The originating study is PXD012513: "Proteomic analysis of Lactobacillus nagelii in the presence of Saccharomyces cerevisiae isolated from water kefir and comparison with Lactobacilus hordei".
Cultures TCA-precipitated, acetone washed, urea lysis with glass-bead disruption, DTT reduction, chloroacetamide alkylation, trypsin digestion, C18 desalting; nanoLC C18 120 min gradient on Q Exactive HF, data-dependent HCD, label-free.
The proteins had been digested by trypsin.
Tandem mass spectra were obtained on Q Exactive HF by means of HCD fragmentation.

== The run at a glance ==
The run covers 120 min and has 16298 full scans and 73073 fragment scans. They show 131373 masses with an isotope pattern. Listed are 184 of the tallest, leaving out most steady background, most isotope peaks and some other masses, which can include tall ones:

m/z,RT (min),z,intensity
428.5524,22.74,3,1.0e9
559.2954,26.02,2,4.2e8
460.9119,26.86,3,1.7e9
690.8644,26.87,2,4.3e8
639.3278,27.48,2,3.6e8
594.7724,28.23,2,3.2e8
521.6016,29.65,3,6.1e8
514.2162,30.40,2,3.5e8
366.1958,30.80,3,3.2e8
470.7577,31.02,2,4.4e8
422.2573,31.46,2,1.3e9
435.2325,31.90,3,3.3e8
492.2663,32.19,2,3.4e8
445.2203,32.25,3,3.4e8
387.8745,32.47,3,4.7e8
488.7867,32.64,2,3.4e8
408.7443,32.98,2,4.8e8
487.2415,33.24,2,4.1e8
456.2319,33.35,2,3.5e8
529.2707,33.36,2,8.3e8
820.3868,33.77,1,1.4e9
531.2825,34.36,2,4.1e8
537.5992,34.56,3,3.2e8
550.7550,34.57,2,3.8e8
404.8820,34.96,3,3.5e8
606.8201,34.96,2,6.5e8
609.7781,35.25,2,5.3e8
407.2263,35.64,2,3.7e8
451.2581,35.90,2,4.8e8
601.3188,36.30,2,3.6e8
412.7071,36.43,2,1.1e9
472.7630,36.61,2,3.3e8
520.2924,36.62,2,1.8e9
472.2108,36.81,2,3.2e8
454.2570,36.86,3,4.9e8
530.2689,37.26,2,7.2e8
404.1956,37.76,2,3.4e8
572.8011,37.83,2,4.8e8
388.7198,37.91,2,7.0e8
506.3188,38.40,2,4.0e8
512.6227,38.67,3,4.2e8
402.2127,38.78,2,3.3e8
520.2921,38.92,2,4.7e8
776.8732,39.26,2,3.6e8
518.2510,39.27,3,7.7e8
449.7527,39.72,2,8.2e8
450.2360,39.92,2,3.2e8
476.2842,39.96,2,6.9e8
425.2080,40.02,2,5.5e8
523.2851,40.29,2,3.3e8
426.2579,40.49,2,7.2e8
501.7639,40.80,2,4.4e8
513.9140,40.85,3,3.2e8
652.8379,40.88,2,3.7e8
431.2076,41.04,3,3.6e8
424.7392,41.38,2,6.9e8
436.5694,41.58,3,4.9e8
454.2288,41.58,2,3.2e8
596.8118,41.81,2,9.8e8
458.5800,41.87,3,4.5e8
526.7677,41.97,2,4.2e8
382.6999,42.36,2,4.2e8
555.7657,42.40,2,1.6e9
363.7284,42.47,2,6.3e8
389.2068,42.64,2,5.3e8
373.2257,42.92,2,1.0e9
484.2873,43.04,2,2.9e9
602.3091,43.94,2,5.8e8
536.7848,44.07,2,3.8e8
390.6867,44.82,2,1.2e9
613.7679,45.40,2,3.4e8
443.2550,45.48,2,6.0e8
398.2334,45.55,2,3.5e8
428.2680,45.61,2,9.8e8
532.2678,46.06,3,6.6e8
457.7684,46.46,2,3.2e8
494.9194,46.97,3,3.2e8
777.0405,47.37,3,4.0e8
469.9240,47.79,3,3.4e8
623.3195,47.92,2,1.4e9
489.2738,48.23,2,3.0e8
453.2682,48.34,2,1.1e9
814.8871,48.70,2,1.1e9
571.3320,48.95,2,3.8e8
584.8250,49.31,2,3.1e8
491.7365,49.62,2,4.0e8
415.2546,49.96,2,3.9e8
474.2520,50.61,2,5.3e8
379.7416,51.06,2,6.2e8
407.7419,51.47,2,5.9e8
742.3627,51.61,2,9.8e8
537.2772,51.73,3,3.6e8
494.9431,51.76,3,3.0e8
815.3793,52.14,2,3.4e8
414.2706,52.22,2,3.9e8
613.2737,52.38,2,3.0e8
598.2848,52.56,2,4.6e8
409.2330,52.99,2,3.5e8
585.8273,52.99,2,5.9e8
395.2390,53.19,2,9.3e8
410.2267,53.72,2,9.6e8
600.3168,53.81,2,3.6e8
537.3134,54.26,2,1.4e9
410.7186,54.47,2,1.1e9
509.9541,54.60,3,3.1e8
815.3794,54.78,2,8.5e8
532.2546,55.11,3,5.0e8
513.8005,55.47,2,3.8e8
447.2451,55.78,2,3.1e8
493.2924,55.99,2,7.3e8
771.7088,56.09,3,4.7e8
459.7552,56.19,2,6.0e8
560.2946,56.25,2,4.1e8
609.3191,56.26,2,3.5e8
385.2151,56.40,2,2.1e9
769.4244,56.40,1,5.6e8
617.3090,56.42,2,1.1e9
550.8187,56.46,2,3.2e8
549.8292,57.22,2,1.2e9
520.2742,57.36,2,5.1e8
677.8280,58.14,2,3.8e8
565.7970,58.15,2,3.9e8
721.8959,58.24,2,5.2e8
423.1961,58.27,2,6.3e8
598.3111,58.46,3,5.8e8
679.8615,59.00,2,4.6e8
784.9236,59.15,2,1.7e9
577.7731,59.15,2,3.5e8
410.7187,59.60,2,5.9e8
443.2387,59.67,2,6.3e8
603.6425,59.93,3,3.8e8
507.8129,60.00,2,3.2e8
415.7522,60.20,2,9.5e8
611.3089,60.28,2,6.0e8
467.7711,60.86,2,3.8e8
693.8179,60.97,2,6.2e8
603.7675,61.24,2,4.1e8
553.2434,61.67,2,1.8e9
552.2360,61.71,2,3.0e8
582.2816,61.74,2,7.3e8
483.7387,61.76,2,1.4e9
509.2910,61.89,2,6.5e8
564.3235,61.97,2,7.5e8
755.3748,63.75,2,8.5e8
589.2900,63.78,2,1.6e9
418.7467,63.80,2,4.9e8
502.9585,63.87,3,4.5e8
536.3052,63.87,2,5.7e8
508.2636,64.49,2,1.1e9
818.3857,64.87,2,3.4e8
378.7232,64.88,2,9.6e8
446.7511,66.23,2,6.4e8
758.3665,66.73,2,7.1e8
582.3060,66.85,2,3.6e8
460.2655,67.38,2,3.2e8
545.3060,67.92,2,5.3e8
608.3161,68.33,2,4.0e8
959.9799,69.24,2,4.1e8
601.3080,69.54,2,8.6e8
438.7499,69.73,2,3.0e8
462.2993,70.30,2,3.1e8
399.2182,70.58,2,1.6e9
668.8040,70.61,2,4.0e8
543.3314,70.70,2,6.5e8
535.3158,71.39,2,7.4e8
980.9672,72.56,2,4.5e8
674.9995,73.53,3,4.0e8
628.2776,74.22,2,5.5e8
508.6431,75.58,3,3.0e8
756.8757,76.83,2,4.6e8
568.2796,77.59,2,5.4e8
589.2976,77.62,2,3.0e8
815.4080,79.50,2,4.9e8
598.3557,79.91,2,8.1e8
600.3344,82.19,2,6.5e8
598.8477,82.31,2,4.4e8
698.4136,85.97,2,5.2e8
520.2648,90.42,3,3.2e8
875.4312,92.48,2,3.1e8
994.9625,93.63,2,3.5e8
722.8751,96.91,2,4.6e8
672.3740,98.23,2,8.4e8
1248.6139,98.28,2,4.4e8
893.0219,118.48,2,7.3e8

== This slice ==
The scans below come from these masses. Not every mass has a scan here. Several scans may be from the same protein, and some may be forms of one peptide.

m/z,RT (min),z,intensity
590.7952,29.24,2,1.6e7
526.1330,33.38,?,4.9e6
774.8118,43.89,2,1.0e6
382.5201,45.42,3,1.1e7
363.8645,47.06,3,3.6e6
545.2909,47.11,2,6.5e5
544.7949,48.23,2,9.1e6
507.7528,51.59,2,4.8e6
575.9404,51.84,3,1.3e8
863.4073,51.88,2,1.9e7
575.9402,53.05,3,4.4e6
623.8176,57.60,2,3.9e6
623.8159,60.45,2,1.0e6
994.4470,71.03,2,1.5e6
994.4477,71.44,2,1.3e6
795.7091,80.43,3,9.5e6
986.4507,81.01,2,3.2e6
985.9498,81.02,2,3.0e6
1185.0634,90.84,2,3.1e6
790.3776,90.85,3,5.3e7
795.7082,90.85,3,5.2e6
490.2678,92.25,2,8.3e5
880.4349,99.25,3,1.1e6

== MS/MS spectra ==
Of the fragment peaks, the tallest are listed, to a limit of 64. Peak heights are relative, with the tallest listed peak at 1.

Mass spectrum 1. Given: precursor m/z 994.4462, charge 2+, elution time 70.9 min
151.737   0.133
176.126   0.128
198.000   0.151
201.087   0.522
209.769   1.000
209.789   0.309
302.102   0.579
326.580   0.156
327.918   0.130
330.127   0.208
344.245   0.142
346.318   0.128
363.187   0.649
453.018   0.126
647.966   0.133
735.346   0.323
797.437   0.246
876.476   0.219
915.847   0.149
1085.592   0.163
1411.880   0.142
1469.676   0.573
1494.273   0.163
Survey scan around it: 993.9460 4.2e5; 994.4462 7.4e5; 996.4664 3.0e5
Candidates: {"AEETSPDM(ox)YASVDLVTDK as its M+1 isotope": 0.90}
Peak labels:
* 201.087 = b2
* 330.127 = b3
* 363.187 = y3
* 735.346 = y13^2
* 876.476 = y8
* 1469.676 = y13

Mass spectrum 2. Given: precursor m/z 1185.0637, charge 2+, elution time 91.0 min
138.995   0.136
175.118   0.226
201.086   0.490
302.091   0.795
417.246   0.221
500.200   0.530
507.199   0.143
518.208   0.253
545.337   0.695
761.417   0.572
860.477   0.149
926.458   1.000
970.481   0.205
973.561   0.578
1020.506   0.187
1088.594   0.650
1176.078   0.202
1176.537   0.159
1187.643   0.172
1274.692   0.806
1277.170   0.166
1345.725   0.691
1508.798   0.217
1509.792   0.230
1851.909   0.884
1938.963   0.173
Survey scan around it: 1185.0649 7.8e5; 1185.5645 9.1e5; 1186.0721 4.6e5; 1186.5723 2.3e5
Candidates: {"AEETSPDMYASVDLVTDKLER": 0.99}
Peak labels:
* 175.118 = y1
* 201.086 = b2
* 417.246 = y3
* 500.200 = b5-H2O
* 518.208 = b5
* 545.337 = y4
* 761.417 = y6
* 860.477 = y7
* 926.458 = y16^2
* 973.561 = y8
* 1020.506 = y18^2
* 1088.594 = y9
* 1176.078 = precursor-H2O^2
* 1176.537 = precursor-NH3^2
* 1187.643 = y10
* 1274.692 = y11
* 1345.725 = y12
* 1508.798 = y13
* 1509.792 = y13 isotope
* 1851.909 = y16
* 1938.963 = y17

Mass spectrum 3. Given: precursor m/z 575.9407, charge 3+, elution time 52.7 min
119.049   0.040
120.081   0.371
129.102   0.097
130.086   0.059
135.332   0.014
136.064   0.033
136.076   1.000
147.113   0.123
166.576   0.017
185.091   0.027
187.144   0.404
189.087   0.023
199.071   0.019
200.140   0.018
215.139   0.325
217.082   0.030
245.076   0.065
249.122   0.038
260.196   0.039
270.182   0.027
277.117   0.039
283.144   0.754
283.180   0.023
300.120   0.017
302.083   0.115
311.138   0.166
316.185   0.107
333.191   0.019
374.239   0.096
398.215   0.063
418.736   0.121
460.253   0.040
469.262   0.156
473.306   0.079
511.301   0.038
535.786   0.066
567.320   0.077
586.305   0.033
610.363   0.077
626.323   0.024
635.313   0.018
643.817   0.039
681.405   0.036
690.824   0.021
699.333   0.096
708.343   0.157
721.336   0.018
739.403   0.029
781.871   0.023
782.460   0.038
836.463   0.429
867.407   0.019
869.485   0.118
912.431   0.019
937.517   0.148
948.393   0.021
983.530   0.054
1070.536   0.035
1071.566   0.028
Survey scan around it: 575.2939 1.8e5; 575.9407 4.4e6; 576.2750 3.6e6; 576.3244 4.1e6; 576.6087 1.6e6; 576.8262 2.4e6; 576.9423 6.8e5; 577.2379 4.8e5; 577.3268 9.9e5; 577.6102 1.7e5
Candidates: {"YFEDTSNSTAHVNLK": 0.99}
Peak labels:
* 120.081 = F immonium
* 129.102 = y1-H2O
* 130.086 = y1-NH3
* 136.076 = Y immonium
* 147.113 = y1
* 189.087 = internal TS
* 199.071 = internal DT-H2O
* 217.082 = internal DT
* 245.076 = internal ED
* 249.122 = internal FE-CO
* 260.196 = y2
* 277.117 = internal FE
* 283.144 = a2
* 311.138 = b2
* 374.239 = y3
* 473.306 = y4
* 535.786 = y10^2
* 586.305 = y11^2
* 610.363 = y5
* 635.313 = y12-NH3^2
* 643.817 = y12^2
* 681.405 = y6
* 699.333 = y13-H2O^2
* 708.343 = y13^2
* 781.871 = y14^2
* 782.460 = y7
* 869.485 = y8
* 983.530 = y9
Probably co-isolated: TLTPLDIHNK (2+, m/z 576.32): b2 215.139, b3 316.185, y3 398.215, y4 511.301, y5 626.323, y7 836.463

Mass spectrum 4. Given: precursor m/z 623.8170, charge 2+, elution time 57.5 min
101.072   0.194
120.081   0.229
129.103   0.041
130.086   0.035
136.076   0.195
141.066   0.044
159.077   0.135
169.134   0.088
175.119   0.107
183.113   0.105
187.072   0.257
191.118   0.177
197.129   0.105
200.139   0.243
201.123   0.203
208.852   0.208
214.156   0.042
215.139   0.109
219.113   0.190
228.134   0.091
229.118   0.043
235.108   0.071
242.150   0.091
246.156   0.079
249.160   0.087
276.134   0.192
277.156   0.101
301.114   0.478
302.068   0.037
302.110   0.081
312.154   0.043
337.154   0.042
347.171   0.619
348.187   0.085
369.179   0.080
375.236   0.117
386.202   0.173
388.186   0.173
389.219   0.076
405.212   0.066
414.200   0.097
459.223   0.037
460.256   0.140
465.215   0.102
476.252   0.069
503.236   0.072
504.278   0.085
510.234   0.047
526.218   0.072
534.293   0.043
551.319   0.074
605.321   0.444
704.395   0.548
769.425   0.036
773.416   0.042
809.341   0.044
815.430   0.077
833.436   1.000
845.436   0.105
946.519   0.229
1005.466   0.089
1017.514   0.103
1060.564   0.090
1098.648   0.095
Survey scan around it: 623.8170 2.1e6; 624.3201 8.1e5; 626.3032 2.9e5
Candidates: {"GENIEVTESIR": 0.99}
Peak labels:
* 159.077 = a2
* 175.119 = y1
* 183.113 = internal VT-H2O
* 187.072 = b2
* 200.139 = internal NI-CO
* 201.123 = internal VT
* 228.134 = internal NI
* 229.118 = internal EV
* 301.114 = b3
* 375.236 = y3
* 386.202 = a4
* 414.200 = b4
* 504.278 = y4
* 526.218 = b5-NH3
* 605.321 = y5
* 704.395 = y6
* 815.430 = y7-H2O
* 833.436 = y7
* 946.519 = y8
* 1060.564 = y9

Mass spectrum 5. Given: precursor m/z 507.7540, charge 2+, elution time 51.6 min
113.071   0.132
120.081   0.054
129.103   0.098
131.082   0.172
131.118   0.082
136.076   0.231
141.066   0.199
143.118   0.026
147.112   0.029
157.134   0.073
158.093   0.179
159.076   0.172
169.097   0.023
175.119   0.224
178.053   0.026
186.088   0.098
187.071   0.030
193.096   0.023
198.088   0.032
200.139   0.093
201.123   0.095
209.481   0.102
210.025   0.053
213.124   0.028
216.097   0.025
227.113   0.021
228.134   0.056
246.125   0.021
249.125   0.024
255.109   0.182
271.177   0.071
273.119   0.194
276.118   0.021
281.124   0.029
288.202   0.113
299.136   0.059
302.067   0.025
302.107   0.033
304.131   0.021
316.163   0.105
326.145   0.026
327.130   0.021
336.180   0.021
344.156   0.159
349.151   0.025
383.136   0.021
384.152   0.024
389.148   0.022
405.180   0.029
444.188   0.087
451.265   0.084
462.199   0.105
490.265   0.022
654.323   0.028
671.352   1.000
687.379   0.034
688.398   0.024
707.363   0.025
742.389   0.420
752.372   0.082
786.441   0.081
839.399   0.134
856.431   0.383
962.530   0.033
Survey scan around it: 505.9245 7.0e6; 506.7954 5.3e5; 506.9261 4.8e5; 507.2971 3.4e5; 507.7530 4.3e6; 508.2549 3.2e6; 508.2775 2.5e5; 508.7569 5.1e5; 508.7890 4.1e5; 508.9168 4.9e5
Candidates: {"GTNAYGYLR": 0.99}
Peak labels:
* 131.082 = a2
* 136.076 = Y immonium
* 141.066 = b2-H2O
* 158.093 = y1-NH3
* 159.076 = b2
* 175.119 = y1
* 186.088 = internal NA
* 198.088 = internal TN-H2O
* 216.097 = internal TN
* 255.109 = b3-H2O
* 271.177 = y2-NH3
* 273.119 = b3
* 288.202 = y2
* 316.163 = a4
* 326.145 = b4-H2O
* 327.130 = b4-NH3
* 336.180 = y5^2
* 344.156 = b4
* 349.151 = internal NAY
* 451.265 = y3
* 654.323 = y5-NH3
* 671.352 = y5
* 742.389 = y6
* 839.399 = y7-NH3
* 856.431 = y7

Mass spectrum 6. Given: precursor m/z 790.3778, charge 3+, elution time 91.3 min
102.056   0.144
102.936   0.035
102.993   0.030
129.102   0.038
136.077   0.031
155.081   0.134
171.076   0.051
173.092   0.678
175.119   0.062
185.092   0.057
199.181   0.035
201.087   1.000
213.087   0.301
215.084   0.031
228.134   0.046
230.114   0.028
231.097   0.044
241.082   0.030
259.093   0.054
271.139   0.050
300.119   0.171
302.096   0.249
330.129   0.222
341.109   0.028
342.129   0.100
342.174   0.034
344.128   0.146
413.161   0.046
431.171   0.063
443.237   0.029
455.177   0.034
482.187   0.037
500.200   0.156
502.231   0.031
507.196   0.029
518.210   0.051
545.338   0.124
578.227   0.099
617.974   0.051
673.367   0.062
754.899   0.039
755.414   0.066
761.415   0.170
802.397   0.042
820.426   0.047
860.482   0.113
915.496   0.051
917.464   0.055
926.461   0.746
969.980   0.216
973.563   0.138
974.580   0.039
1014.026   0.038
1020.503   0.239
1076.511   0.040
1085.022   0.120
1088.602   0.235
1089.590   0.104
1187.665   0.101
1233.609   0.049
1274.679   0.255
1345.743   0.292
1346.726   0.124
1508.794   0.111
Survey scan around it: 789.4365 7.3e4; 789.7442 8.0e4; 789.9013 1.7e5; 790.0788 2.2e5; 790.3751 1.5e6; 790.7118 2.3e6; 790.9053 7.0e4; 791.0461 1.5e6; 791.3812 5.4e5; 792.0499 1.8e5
Same neutral mass as scan 2, at another charge and at about the same time. Shared peaks include that scan's y8, y9, y10, y11, y12, y13, y16^2 and y18^2.
Candidates: {"AEETSPDMYASVDLVTDKLER": 0.99}
Peak labels:
* 102.056 = E immonium
* 136.077 = Y immonium
* 173.092 = a2
* 175.119 = y1
* 185.092 = internal SP
* 201.087 = b2
* 213.087 = internal PD
* 231.097 = internal ET
* 241.082 = internal EE-H2O
* 259.093 = internal EE
* 300.119 = internal SPD
* 330.129 = b3
* 344.128 = internal PDM
* 413.161 = b4-H2O
* 431.171 = b4
* 500.200 = b5-H2O
* 518.210 = b5
* 545.338 = y4
* 578.227 = internal PDMYA
* 673.367 = y12^2
* 754.899 = y13^2
* 761.415 = y6
* 820.426 = y14^2
* 860.482 = y7
* 917.464 = y16-H2O^2
* 926.461 = y16^2
* 969.980 = y17^2
* 973.563 = y8
* 1020.503 = y18^2
* 1076.511 = y19-NH3^2
* 1085.022 = y19^2
* 1088.602 = y9
* 1187.665 = y10
* 1274.679 = y11
* 1345.743 = y12
* 1508.794 = y13

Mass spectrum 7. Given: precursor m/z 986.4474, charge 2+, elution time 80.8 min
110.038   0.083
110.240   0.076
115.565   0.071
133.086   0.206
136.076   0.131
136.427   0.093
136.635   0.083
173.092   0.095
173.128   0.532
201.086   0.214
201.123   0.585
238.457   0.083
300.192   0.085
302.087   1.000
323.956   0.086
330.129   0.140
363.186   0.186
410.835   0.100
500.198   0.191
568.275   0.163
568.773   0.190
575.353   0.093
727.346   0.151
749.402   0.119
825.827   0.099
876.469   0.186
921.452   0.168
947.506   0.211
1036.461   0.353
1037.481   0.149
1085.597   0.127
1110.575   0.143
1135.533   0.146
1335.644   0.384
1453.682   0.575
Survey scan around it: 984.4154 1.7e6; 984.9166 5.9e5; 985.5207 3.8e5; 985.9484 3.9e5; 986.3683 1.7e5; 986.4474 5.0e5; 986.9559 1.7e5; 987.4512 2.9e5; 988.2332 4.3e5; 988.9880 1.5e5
Candidates: {"AEETSPDMYASVDLVTDK as its M+1 isotope": 0.90}
Peak labels:
* 136.076 = Y immonium
* 173.092 = a2
* 201.086 = b2
* 330.129 = b3
* 363.186 = y3
* 500.198 = b5-H2O
* 727.346 = y13^2
* 876.469 = y8
* 947.506 = y9
* 1110.575 = y10
* 1453.682 = y13

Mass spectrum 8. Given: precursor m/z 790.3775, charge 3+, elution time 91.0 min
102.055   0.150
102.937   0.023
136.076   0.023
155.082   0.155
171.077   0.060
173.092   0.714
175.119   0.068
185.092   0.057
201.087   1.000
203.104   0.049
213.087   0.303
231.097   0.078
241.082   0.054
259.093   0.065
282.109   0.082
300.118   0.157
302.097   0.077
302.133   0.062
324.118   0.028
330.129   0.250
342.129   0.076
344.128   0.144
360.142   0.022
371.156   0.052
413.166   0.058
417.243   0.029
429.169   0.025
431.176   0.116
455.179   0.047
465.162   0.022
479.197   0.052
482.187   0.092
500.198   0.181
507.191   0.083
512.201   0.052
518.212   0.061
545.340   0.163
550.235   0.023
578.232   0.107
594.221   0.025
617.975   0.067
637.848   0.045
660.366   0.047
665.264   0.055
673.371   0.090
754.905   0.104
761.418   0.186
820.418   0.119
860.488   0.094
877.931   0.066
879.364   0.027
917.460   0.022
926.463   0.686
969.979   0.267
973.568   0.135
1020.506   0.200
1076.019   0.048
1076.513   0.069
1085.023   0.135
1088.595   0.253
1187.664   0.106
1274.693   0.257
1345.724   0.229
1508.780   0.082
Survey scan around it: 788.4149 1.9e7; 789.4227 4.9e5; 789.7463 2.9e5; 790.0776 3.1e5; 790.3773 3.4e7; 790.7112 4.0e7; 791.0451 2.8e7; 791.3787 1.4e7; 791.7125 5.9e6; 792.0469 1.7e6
Same precursor as scan 6 and at about the same time. Recurring here: that scan's y12^2, y13, y13^2, y14^2, y16^2, y17^2, y18^2 and y19^2.
Candidates: {"AEETSPDMYASVDLVTDKLER": 0.99}
Peak labels:
* 102.055 = E immonium
* 136.076 = Y immonium
* 173.092 = a2
* 175.119 = y1
* 185.092 = internal SP
* 201.087 = b2
* 203.104 = internal ET-CO
* 213.087 = internal PD
* 231.097 = internal ET
* 241.082 = internal EE-H2O
* 259.093 = internal EE
* 282.109 = internal SPD-H2O
* 300.118 = internal SPD
* 302.133 = a3
* 330.129 = b3
* 342.129 = internal EET-H2O
* 344.128 = internal PDM
* 360.142 = internal EET
* 413.166 = b4-H2O
* 417.243 = y3
* 431.176 = b4
* 500.198 = b5-H2O
* 507.191 = internal PDMY
* 518.212 = b5
* 545.340 = y4
* 578.232 = internal PDMYA
* 637.848 = y11^2
* 660.366 = y5
* 665.264 = internal PDMYAS
* 673.371 = y12^2
* 754.905 = y13^2
* 761.418 = y6
* 820.418 = y14^2
* 860.488 = y7
* 877.931 = y15^2
* 917.460 = y16-H2O^2
* 926.463 = y16^2
* 969.979 = y17^2
* 973.568 = y8
* 1020.506 = y18^2
* 1076.019 = y19-H2O^2
* 1076.513 = y19-NH3^2
* 1085.023 = y19^2
* 1088.595 = y9
* 1187.664 = y10
* 1274.693 = y11
* 1345.724 = y12
* 1508.780 = y13

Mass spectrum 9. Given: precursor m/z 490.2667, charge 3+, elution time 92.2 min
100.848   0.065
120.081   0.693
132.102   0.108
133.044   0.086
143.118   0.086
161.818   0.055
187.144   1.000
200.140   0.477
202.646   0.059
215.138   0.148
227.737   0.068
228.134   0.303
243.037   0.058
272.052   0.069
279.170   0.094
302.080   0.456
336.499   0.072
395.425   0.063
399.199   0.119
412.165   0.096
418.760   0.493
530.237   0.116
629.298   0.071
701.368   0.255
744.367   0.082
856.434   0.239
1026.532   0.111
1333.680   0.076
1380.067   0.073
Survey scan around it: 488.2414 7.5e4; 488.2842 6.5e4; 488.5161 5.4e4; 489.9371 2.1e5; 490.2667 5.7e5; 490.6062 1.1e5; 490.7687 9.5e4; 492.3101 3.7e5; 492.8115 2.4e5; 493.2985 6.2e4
Candidates: no reliable match

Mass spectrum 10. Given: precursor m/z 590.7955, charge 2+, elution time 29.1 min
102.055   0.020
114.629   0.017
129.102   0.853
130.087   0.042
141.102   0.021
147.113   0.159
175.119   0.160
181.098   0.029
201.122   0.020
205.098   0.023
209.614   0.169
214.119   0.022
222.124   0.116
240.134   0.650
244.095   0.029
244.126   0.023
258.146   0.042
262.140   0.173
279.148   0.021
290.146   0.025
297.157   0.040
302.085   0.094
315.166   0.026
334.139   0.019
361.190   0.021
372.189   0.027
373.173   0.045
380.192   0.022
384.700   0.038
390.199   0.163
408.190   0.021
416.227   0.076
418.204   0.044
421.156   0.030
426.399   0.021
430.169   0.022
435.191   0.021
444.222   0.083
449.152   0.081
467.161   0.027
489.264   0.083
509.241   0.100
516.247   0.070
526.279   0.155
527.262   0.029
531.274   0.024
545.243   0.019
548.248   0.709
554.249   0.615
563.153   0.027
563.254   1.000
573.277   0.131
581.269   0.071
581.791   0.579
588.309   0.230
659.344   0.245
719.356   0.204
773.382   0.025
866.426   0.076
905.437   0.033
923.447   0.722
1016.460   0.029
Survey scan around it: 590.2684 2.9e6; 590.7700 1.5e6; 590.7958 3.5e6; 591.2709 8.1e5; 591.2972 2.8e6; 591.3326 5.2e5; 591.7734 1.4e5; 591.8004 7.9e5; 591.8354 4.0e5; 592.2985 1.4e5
Candidates: {"EKGFETVQDK": 0.99}
Peak labels:
* 102.055 = a1
* 129.102 = y1-H2O
* 130.087 = y1-NH3
* 147.113 = y1
* 201.122 = internal TV
* 205.098 = internal GF
* 240.134 = b2-H2O
* 244.126 = y2-H2O
* 258.146 = b2
* 262.140 = y2
* 297.157 = b3-H2O
* 315.166 = b3
* 334.139 = internal GFE
* 372.189 = y3-H2O
* 373.173 = y3-NH3
* 390.199 = y3
* 444.222 = b4-H2O
* 489.264 = y4
* 526.279 = y9^2
* 581.791 = precursor-H2O^2
* 719.356 = y6
* 773.382 = b7-H2O
* 866.426 = y7
* 905.437 = y8-H2O
* 923.447 = y8
* 1016.460 = b9-H2O

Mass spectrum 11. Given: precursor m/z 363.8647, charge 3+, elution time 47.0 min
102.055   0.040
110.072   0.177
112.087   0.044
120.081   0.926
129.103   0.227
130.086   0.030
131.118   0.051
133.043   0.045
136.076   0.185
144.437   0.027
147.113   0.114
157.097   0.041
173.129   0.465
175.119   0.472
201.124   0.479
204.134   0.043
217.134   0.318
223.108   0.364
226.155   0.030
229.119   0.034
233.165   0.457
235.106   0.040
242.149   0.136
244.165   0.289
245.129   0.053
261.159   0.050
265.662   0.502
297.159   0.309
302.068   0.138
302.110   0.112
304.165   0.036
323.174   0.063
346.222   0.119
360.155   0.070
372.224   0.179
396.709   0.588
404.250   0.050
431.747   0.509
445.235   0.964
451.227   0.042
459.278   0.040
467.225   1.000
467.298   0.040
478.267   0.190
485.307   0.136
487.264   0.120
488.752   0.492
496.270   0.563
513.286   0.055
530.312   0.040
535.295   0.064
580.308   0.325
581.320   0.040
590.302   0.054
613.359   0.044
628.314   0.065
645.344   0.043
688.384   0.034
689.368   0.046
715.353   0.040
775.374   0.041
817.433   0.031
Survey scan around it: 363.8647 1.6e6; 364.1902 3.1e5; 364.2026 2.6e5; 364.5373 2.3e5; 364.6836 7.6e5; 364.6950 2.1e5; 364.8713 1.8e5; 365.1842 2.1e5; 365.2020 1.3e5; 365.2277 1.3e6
Candidates: {"ISPFDAAGRR": 0.99}
Peak labels:
* 112.087 = R-NH3 immonium
* 120.081 = F immonium
* 173.129 = a2
* 175.119 = y1
* 201.124 = b2
* 217.134 = internal PF-CO
* 245.129 = internal PF
* 265.662 = y5^2
* 297.159 = y8^3
* 323.174 = y6^2
* 360.155 = internal PFD
* 396.709 = y7^2
* 445.235 = y8^2
* 459.278 = y4
* 488.752 = y9^2
* 513.286 = y5-NH3
* 530.312 = y5
* 628.314 = y6-NH3
* 645.344 = y6

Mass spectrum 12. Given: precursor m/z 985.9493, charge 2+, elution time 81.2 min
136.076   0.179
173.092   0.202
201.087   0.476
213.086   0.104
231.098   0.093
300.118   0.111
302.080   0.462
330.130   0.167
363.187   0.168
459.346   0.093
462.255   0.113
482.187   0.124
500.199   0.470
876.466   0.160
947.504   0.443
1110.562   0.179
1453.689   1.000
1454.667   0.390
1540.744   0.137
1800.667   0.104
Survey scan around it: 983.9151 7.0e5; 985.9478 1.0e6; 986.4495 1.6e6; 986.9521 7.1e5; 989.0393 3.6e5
Against scan 8, the neutral mass is about 398.23 Da lighter. Recurring here: scan 8's b2 and b3. Moved by the same mass: scan 8's y6 to 363.187 (y3 here), y7 to 462.255 (y4 here), y11 to 876.466 (y8 here), y12 to 947.504 (y9 here), y13 to 1110.562 (y10 here).
Candidates: {"AEETSPDMYASVDLVTDK": 0.99}
Peak labels:
* 136.076 = Y immonium
* 173.092 = a2
* 201.087 = b2
* 213.086 = internal PD
* 231.098 = internal ET
* 300.118 = internal SPD
* 330.130 = b3
* 363.187 = y3
* 462.255 = y4
* 500.199 = b5-H2O
* 876.466 = y8
* 947.504 = y9
* 1110.562 = y10
* 1453.689 = y13

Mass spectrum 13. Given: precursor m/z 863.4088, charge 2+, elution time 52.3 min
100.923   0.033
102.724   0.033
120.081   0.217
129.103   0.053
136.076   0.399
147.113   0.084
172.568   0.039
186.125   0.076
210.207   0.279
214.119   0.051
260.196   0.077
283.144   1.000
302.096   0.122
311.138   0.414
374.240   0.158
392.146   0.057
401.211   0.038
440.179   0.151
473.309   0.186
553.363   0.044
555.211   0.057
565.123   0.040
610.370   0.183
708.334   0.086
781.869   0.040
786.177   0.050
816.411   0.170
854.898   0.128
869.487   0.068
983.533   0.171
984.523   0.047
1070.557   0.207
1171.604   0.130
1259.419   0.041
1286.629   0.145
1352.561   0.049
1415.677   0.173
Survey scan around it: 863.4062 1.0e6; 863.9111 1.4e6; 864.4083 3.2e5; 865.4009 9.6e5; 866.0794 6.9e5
Same neutral mass as scan 3, at another charge and at about the same time. Shared peaks include that scan's y2, y3, y4, y5, y8, y9, y13^2 and y14^2.
Candidates: {"YFEDTSNSTAHVNLK": 0.99}
Peak labels:
* 120.081 = F immonium
* 129.103 = y1-H2O
* 136.076 = Y immonium
* 147.113 = y1
* 186.125 = internal VN-CO
* 214.119 = internal VN
* 260.196 = y2
* 283.144 = a2
* 311.138 = b2
* 374.240 = y3
* 392.146 = internal FED
* 440.179 = b3
* 473.309 = y4
* 555.211 = b4
* 610.370 = y5
* 708.334 = y13^2
* 781.869 = y14^2
* 854.898 = precursor-NH3^2
* 869.487 = y8
* 983.533 = y9
* 1070.557 = y10
* 1171.604 = y11
* 1286.629 = y12
* 1352.561 = b12
* 1415.677 = y13

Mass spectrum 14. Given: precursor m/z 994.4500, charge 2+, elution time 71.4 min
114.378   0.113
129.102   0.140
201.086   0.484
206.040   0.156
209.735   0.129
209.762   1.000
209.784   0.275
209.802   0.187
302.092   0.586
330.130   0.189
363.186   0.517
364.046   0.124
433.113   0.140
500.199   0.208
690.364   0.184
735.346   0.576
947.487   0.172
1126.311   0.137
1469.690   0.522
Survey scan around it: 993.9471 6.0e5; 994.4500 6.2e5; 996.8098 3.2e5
Candidates: {"AEETSPDM(ox)YASVDLVTDK as its M+1 isotope": 0.90}
Peak labels:
* 129.102 = y1-H2O
* 201.086 = b2
* 330.130 = b3
* 363.186 = y3
* 500.199 = b5-H2O
* 690.364 = y6
* 735.346 = y13^2
* 947.487 = y9
* 1469.690 = y13

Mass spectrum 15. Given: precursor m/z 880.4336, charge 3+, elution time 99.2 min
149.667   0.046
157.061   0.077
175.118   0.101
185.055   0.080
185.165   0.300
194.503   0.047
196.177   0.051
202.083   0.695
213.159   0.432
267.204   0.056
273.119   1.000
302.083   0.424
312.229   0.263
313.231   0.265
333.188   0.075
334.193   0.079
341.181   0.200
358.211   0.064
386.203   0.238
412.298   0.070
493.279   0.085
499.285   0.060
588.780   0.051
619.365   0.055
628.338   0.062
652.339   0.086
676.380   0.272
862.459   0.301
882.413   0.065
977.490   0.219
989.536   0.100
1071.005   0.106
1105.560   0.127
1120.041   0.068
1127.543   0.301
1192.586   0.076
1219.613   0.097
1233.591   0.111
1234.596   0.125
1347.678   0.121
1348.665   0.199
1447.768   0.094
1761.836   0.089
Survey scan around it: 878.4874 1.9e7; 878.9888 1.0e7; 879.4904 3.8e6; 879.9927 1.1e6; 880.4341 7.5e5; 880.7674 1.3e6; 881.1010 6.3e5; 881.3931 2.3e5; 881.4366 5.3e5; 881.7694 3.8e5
Candidates: {"SNAILEIHPGAGGTESQDWGSMLLR": 0.99}
Peak labels:
* 175.118 = y1
* 185.055 = b2-NH3
* 202.083 = b2
* 273.119 = b3
* 358.211 = a4
* 386.203 = b4
* 493.279 = internal LEIH
* 499.285 = b5
* 619.365 = y5
* 628.338 = b6
* 676.380 = y6
* 862.459 = y7
* 977.490 = y8
* 1071.005 = y20^2
* 1105.560 = y9
* 1127.543 = y21^2
* 1192.586 = y10
* 1219.613 = y23^2
* 1761.836 = y17

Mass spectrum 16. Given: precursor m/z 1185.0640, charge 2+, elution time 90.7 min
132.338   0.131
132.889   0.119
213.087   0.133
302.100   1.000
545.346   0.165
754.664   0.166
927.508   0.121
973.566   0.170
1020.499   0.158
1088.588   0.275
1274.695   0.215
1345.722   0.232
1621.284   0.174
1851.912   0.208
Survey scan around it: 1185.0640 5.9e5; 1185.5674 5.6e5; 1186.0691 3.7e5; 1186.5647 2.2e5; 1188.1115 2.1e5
The same precursor as scan 2 and at about the same time. The peaks in common include that scan's y4, y8, y9, y11, y12, y16 and y18^2.
Candidates: {"AEETSPDMYASVDLVTDKLER": 0.90}
Peak labels:
* 213.087 = internal PD
* 545.346 = y4
* 973.566 = y8
* 1020.499 = y18^2
* 1088.588 = y9
* 1274.695 = y11
* 1345.722 = y12
* 1851.912 = y16

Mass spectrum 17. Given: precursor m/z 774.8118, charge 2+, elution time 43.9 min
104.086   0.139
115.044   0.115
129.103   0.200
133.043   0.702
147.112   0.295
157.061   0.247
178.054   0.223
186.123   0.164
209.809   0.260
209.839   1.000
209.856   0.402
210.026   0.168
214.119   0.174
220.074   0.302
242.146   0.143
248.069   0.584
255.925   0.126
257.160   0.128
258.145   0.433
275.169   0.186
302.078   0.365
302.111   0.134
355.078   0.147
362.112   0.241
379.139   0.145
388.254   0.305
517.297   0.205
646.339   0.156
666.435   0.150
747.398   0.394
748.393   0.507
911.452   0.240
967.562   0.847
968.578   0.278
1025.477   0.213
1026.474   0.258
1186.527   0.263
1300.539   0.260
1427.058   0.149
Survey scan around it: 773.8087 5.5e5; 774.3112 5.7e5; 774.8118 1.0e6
Candidates: none found
Several fragments fit a peptide of similar m/z: C(cam)SNC(cam)DYTEEIQK (2+, m/z 773.81): y1 147.112, b2 248.069, y2 275.169, b3 362.112, y3 388.254, y4 517.297, y5 646.339, y8 1025.477

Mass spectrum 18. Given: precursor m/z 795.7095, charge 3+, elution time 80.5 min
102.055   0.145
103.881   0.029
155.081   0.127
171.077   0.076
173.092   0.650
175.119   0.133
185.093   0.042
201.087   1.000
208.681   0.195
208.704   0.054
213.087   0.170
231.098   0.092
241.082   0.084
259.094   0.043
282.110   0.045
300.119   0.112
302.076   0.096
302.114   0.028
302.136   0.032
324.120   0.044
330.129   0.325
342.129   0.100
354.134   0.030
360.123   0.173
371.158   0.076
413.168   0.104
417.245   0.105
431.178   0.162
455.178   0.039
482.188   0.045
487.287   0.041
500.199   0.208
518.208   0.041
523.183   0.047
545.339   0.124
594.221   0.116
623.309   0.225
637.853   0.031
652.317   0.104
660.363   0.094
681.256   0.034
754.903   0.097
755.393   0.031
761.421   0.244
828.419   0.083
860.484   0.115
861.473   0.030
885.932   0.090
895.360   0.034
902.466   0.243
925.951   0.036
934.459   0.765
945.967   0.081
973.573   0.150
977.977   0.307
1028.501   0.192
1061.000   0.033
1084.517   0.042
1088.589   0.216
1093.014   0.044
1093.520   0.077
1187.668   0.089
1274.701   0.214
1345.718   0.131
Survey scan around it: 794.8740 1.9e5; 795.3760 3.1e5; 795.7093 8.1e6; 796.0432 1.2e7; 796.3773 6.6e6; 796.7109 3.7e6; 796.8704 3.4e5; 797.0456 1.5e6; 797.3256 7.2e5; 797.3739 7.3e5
Compared with scan 16, the neutral mass is about 15.99 Da heavier. The peaks in common include scan 16's y4, y8, y9, y11 and y12. Shifted by that mass, divided by the ion's charge: that scan's y18^2 to 1028.501.
Candidates: {"AEETSPDM(ox)YASVDLVTDKLER": 0.99}
Peak labels:
* 102.055 = E immonium
* 173.092 = a2
* 175.119 = y1
* 185.093 = internal SP
* 201.087 = b2
* 213.087 = internal PD
* 231.098 = internal ET
* 241.082 = internal EE-H2O
* 259.094 = internal EE
* 282.110 = internal SPD-H2O
* 300.119 = internal SPD
* 302.136 = a3
* 330.129 = b3
* 360.123 = internal PDM(ox)
* 413.168 = b4-H2O
* 417.245 = y3
* 431.178 = b4
* 487.287 = y8^2
* 500.199 = b5-H2O
* 518.208 = b5
* 523.183 = internal PDM(ox)Y
* 545.339 = y4
* 594.221 = internal PDM(ox)YA
* 637.853 = y11^2
* 660.363 = y5
* 681.256 = internal PDM(ox)YAS
* 754.903 = y13^2
* 761.421 = y6
* 828.419 = y14^2
* 860.484 = y7
* 885.932 = y15^2
* 902.466 = y16-CH4SO^2
* 925.951 = y16-NH3^2
* 934.459 = y16^2
* 973.573 = y8
* 977.977 = y17^2
* 1028.501 = y18^2
* 1084.517 = y19-NH3^2
* 1088.589 = y9
* 1093.014 = y19^2
* 1093.520 = y19^2 isotope
* 1187.668 = y10
* 1274.701 = y11
* 1345.718 = y12

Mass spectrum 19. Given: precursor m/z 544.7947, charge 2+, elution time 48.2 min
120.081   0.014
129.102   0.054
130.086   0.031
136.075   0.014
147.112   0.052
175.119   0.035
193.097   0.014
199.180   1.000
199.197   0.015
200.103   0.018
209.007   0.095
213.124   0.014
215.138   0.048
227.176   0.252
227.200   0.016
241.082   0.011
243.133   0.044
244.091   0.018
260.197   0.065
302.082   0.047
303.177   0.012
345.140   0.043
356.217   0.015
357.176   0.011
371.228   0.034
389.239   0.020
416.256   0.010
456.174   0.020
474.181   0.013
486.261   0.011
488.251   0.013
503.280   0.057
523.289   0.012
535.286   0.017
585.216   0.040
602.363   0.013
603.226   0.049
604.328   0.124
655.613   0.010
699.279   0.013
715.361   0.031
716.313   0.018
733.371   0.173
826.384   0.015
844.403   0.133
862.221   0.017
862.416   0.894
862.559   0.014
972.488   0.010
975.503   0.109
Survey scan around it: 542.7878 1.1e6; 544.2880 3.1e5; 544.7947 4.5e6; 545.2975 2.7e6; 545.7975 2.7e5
Candidates: {"LIEETNELK": 0.99}
Peak labels:
* 129.102 = y1-H2O
* 130.086 = y1-NH3
* 147.112 = y1
* 199.180 = a2
* 215.138 = internal IE-CO
* 227.176 = b2
* 243.133 = internal IE
* 244.091 = internal NE
* 260.197 = y2
* 345.140 = internal ETN
* 356.217 = b3
* 357.176 = internal NEL
* 371.228 = y3-H2O
* 389.239 = y3
* 474.181 = internal EETN
* 486.261 = y4-NH3
* 488.251 = y8^2
* 503.280 = y4
* 604.328 = y5
* 715.361 = y6-H2O
* 733.371 = y6
* 844.403 = y7-H2O
* 862.416 = y7
* 975.503 = y8

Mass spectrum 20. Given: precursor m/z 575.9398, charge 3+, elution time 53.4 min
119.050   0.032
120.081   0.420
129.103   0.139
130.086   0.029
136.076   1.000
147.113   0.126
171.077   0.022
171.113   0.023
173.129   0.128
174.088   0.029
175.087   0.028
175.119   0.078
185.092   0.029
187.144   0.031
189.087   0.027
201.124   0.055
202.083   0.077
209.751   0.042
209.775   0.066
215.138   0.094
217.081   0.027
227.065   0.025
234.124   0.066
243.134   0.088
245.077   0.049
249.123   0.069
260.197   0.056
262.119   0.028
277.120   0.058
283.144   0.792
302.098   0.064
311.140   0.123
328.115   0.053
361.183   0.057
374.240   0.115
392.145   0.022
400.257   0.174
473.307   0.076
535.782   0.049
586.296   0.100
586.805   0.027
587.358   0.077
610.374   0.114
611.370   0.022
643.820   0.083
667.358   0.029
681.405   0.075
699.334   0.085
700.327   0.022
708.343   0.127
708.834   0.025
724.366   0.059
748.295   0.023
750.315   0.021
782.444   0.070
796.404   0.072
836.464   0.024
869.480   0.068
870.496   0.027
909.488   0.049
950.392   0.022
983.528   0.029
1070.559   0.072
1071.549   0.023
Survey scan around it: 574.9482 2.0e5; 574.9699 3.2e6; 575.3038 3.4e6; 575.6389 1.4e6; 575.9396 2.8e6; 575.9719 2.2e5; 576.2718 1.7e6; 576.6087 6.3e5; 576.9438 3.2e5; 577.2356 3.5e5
Same precursor as scan 3. The peaks in common include scan 3's y5, y6, y7, y8, y9, y10^2, y12^2 and y13^2.
Candidates: {"YFEDTSNSTAHVNLK": 0.99}
Peak labels:
* 120.081 = F immonium
* 129.103 = y1-H2O
* 130.086 = y1-NH3
* 136.076 = Y immonium
* 147.113 = y1
* 171.077 = internal TS-H2O
* 174.088 = internal SN-CO
* 189.087 = internal TS
* 202.083 = internal SN
* 217.081 = internal DT
* 227.065 = internal ED-H2O
* 245.077 = internal ED
* 249.123 = internal FE-CO
* 260.197 = y2
* 277.120 = internal FE
* 283.144 = a2
* 311.140 = b2
* 374.240 = y3
* 392.145 = internal FED
* 473.307 = y4
* 535.782 = y10^2
* 610.374 = y5
* 643.820 = y12^2
* 681.405 = y6
* 699.334 = y13-H2O^2
* 708.343 = y13^2
* 782.444 = y7
* 869.480 = y8
* 983.528 = y9
* 1070.559 = y10

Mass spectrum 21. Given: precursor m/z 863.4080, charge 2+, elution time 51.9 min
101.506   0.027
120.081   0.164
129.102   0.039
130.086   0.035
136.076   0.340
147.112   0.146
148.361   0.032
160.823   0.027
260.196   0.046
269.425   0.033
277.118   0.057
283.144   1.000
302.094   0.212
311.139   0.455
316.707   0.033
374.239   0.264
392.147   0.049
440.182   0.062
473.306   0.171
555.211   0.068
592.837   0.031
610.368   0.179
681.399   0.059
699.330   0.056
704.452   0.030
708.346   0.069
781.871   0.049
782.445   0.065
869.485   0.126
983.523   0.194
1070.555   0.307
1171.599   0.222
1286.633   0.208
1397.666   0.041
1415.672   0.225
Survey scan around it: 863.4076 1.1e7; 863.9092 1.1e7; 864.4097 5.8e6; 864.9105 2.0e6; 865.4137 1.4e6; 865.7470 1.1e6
Same neutral mass as scan 3, in a different charge state. Shared peaks include that scan's y4, y5, y6, y7, y8, y9, y13^2 and y14^2.
Candidates: {"YFEDTSNSTAHVNLK": 0.99}
Peak labels:
* 120.081 = F immonium
* 129.102 = y1-H2O
* 130.086 = y1-NH3
* 136.076 = Y immonium
* 147.112 = y1
* 260.196 = y2
* 277.118 = internal FE
* 283.144 = a2
* 311.139 = b2
* 374.239 = y3
* 392.147 = internal FED
* 440.182 = b3
* 473.306 = y4
* 555.211 = b4
* 610.368 = y5
* 681.399 = y6
* 699.330 = y13-H2O^2
* 708.346 = y13^2
* 781.871 = y14^2
* 782.445 = y7
* 869.485 = y8
* 983.523 = y9
* 1070.555 = y10
* 1171.599 = y11
* 1286.633 = y12
* 1397.666 = y13-H2O
* 1415.672 = y13

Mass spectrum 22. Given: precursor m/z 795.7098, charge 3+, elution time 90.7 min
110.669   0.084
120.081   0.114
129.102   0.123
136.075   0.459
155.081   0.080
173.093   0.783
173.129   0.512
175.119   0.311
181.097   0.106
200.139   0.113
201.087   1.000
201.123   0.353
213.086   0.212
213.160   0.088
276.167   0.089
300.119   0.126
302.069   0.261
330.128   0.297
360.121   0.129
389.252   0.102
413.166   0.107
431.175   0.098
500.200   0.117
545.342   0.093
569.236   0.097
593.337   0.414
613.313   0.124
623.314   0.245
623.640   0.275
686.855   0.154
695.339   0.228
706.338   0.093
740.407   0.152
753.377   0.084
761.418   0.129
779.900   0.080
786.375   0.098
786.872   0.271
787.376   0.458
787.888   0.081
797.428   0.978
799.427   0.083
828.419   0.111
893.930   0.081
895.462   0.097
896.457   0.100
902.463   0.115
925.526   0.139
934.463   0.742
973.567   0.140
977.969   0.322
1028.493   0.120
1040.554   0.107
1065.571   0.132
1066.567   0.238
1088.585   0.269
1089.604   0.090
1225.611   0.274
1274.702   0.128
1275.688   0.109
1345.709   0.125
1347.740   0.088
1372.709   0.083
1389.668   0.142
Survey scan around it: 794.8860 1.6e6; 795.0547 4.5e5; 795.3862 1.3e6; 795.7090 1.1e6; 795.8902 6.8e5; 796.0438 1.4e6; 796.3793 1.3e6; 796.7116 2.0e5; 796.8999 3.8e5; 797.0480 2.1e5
Same precursor as scan 18, but 10 min later. Shared peaks include that scan's y8, y9, y11, y12, y14^2, y16^2, y17^2 and y18^2.
Candidates: {"AEETSPDM(ox)YASVDLVTDKLER": 0.99}
Peak labels:
* 136.075 = Y immonium
* 173.093 = a2
* 175.119 = y1
* 201.087 = b2
* 300.119 = internal SPD
* 330.128 = b3
* 360.121 = internal PDM(ox)
* 413.166 = b4-H2O
* 431.175 = b4
* 500.200 = b5-H2O
* 545.342 = y4
* 761.418 = y6
* 828.419 = y14^2
* 902.463 = y16-CH4SO^2
* 934.463 = y16^2
* 973.567 = y8
* 977.969 = y17^2
* 1028.493 = y18^2
* 1088.585 = y9
* 1274.702 = y11
* 1345.709 = y12

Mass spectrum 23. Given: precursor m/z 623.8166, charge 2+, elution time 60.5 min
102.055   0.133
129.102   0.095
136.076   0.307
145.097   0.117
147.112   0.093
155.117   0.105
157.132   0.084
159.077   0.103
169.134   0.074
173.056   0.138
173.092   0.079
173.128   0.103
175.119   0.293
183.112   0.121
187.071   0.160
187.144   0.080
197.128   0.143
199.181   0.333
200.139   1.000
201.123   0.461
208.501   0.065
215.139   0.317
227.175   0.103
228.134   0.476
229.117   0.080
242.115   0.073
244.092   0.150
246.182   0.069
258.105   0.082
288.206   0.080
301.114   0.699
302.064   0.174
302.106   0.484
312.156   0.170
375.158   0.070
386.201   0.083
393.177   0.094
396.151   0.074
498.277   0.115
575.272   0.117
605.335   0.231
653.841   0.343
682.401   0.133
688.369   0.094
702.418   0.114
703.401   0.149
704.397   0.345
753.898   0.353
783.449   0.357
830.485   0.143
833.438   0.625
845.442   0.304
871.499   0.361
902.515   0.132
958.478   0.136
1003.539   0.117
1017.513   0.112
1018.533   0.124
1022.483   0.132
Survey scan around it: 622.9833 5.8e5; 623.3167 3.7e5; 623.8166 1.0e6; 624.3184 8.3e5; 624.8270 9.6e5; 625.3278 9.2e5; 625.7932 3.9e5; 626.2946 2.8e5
Same precursor as scan 4, but 3 min later. Shared peaks include that scan's b2, b3, y1, y5, y6 and y7.
Candidates: {"GENIEVTESIR": 0.99}
Peak labels:
* 102.055 = E immonium
* 159.077 = a2
* 175.119 = y1
* 187.071 = b2
* 288.206 = y2
* 301.114 = b3
* 605.335 = y5
* 704.397 = y6
* 833.438 = y7

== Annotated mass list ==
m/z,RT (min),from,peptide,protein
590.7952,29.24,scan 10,EKGFETVQDK,hpf
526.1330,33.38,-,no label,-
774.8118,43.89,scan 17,no label,-
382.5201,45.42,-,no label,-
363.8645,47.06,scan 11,ISPFDAAGRR,prfB
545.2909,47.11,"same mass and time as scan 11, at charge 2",ISPFDAAGRR,prfB
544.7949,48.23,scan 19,LIEETNELK,prfB
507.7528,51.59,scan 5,GTNAYGYLR,prfB
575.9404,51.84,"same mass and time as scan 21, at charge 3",YFEDTSNSTAHVNLK,hpf
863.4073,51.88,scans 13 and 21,YFEDTSNSTAHVNLK,hpf
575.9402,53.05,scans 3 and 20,YFEDTSNSTAHVNLK,hpf
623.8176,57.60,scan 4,GENIEVTESIR,hpf
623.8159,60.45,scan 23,GENIEVTESIR,hpf
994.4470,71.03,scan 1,AEETSPDM(ox)YASVDLVTDK as its M+1 isotope,hpf
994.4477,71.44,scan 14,AEETSPDM(ox)YASVDLVTDK as its M+1 isotope,hpf
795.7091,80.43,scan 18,AEETSPDM(ox)YASVDLVTDKLER,hpf
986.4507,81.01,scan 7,AEETSPDMYASVDLVTDK as its M+1 isotope,hpf
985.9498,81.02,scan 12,AEETSPDMYASVDLVTDK,hpf
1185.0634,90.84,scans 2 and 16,AEETSPDMYASVDLVTDKLER,hpf
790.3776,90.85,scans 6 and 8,AEETSPDMYASVDLVTDKLER,hpf
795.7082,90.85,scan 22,AEETSPDM(ox)YASVDLVTDKLER,hpf
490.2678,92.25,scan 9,no label,-
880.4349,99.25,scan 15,SNAILEIHPGAGGTESQDWGSMLLR,prfB

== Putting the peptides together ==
- Scans 1, 2, 3, 4, 6, 7, 8, 10, 12, 13, 14, 16, 18, 20, 21, 22 and 23: 5 peptides of Ribosome hibernation promoting factor (hpf, A0A3Q8C8Y2, Liquorilactobacillus hordei). These scans cover residues 8-18, 31-45, 67-87 and 102-111 of its 180 residues.
- Scans 5, 11, 15 and 19: 4 peptides of Peptide chain release factor 2 (prfB, A0A3Q8CJW7, Liquorilactobacillus hordei). These scans cover residues 42-50, 112-136, 171-179 and 190-199 of its 358 residues.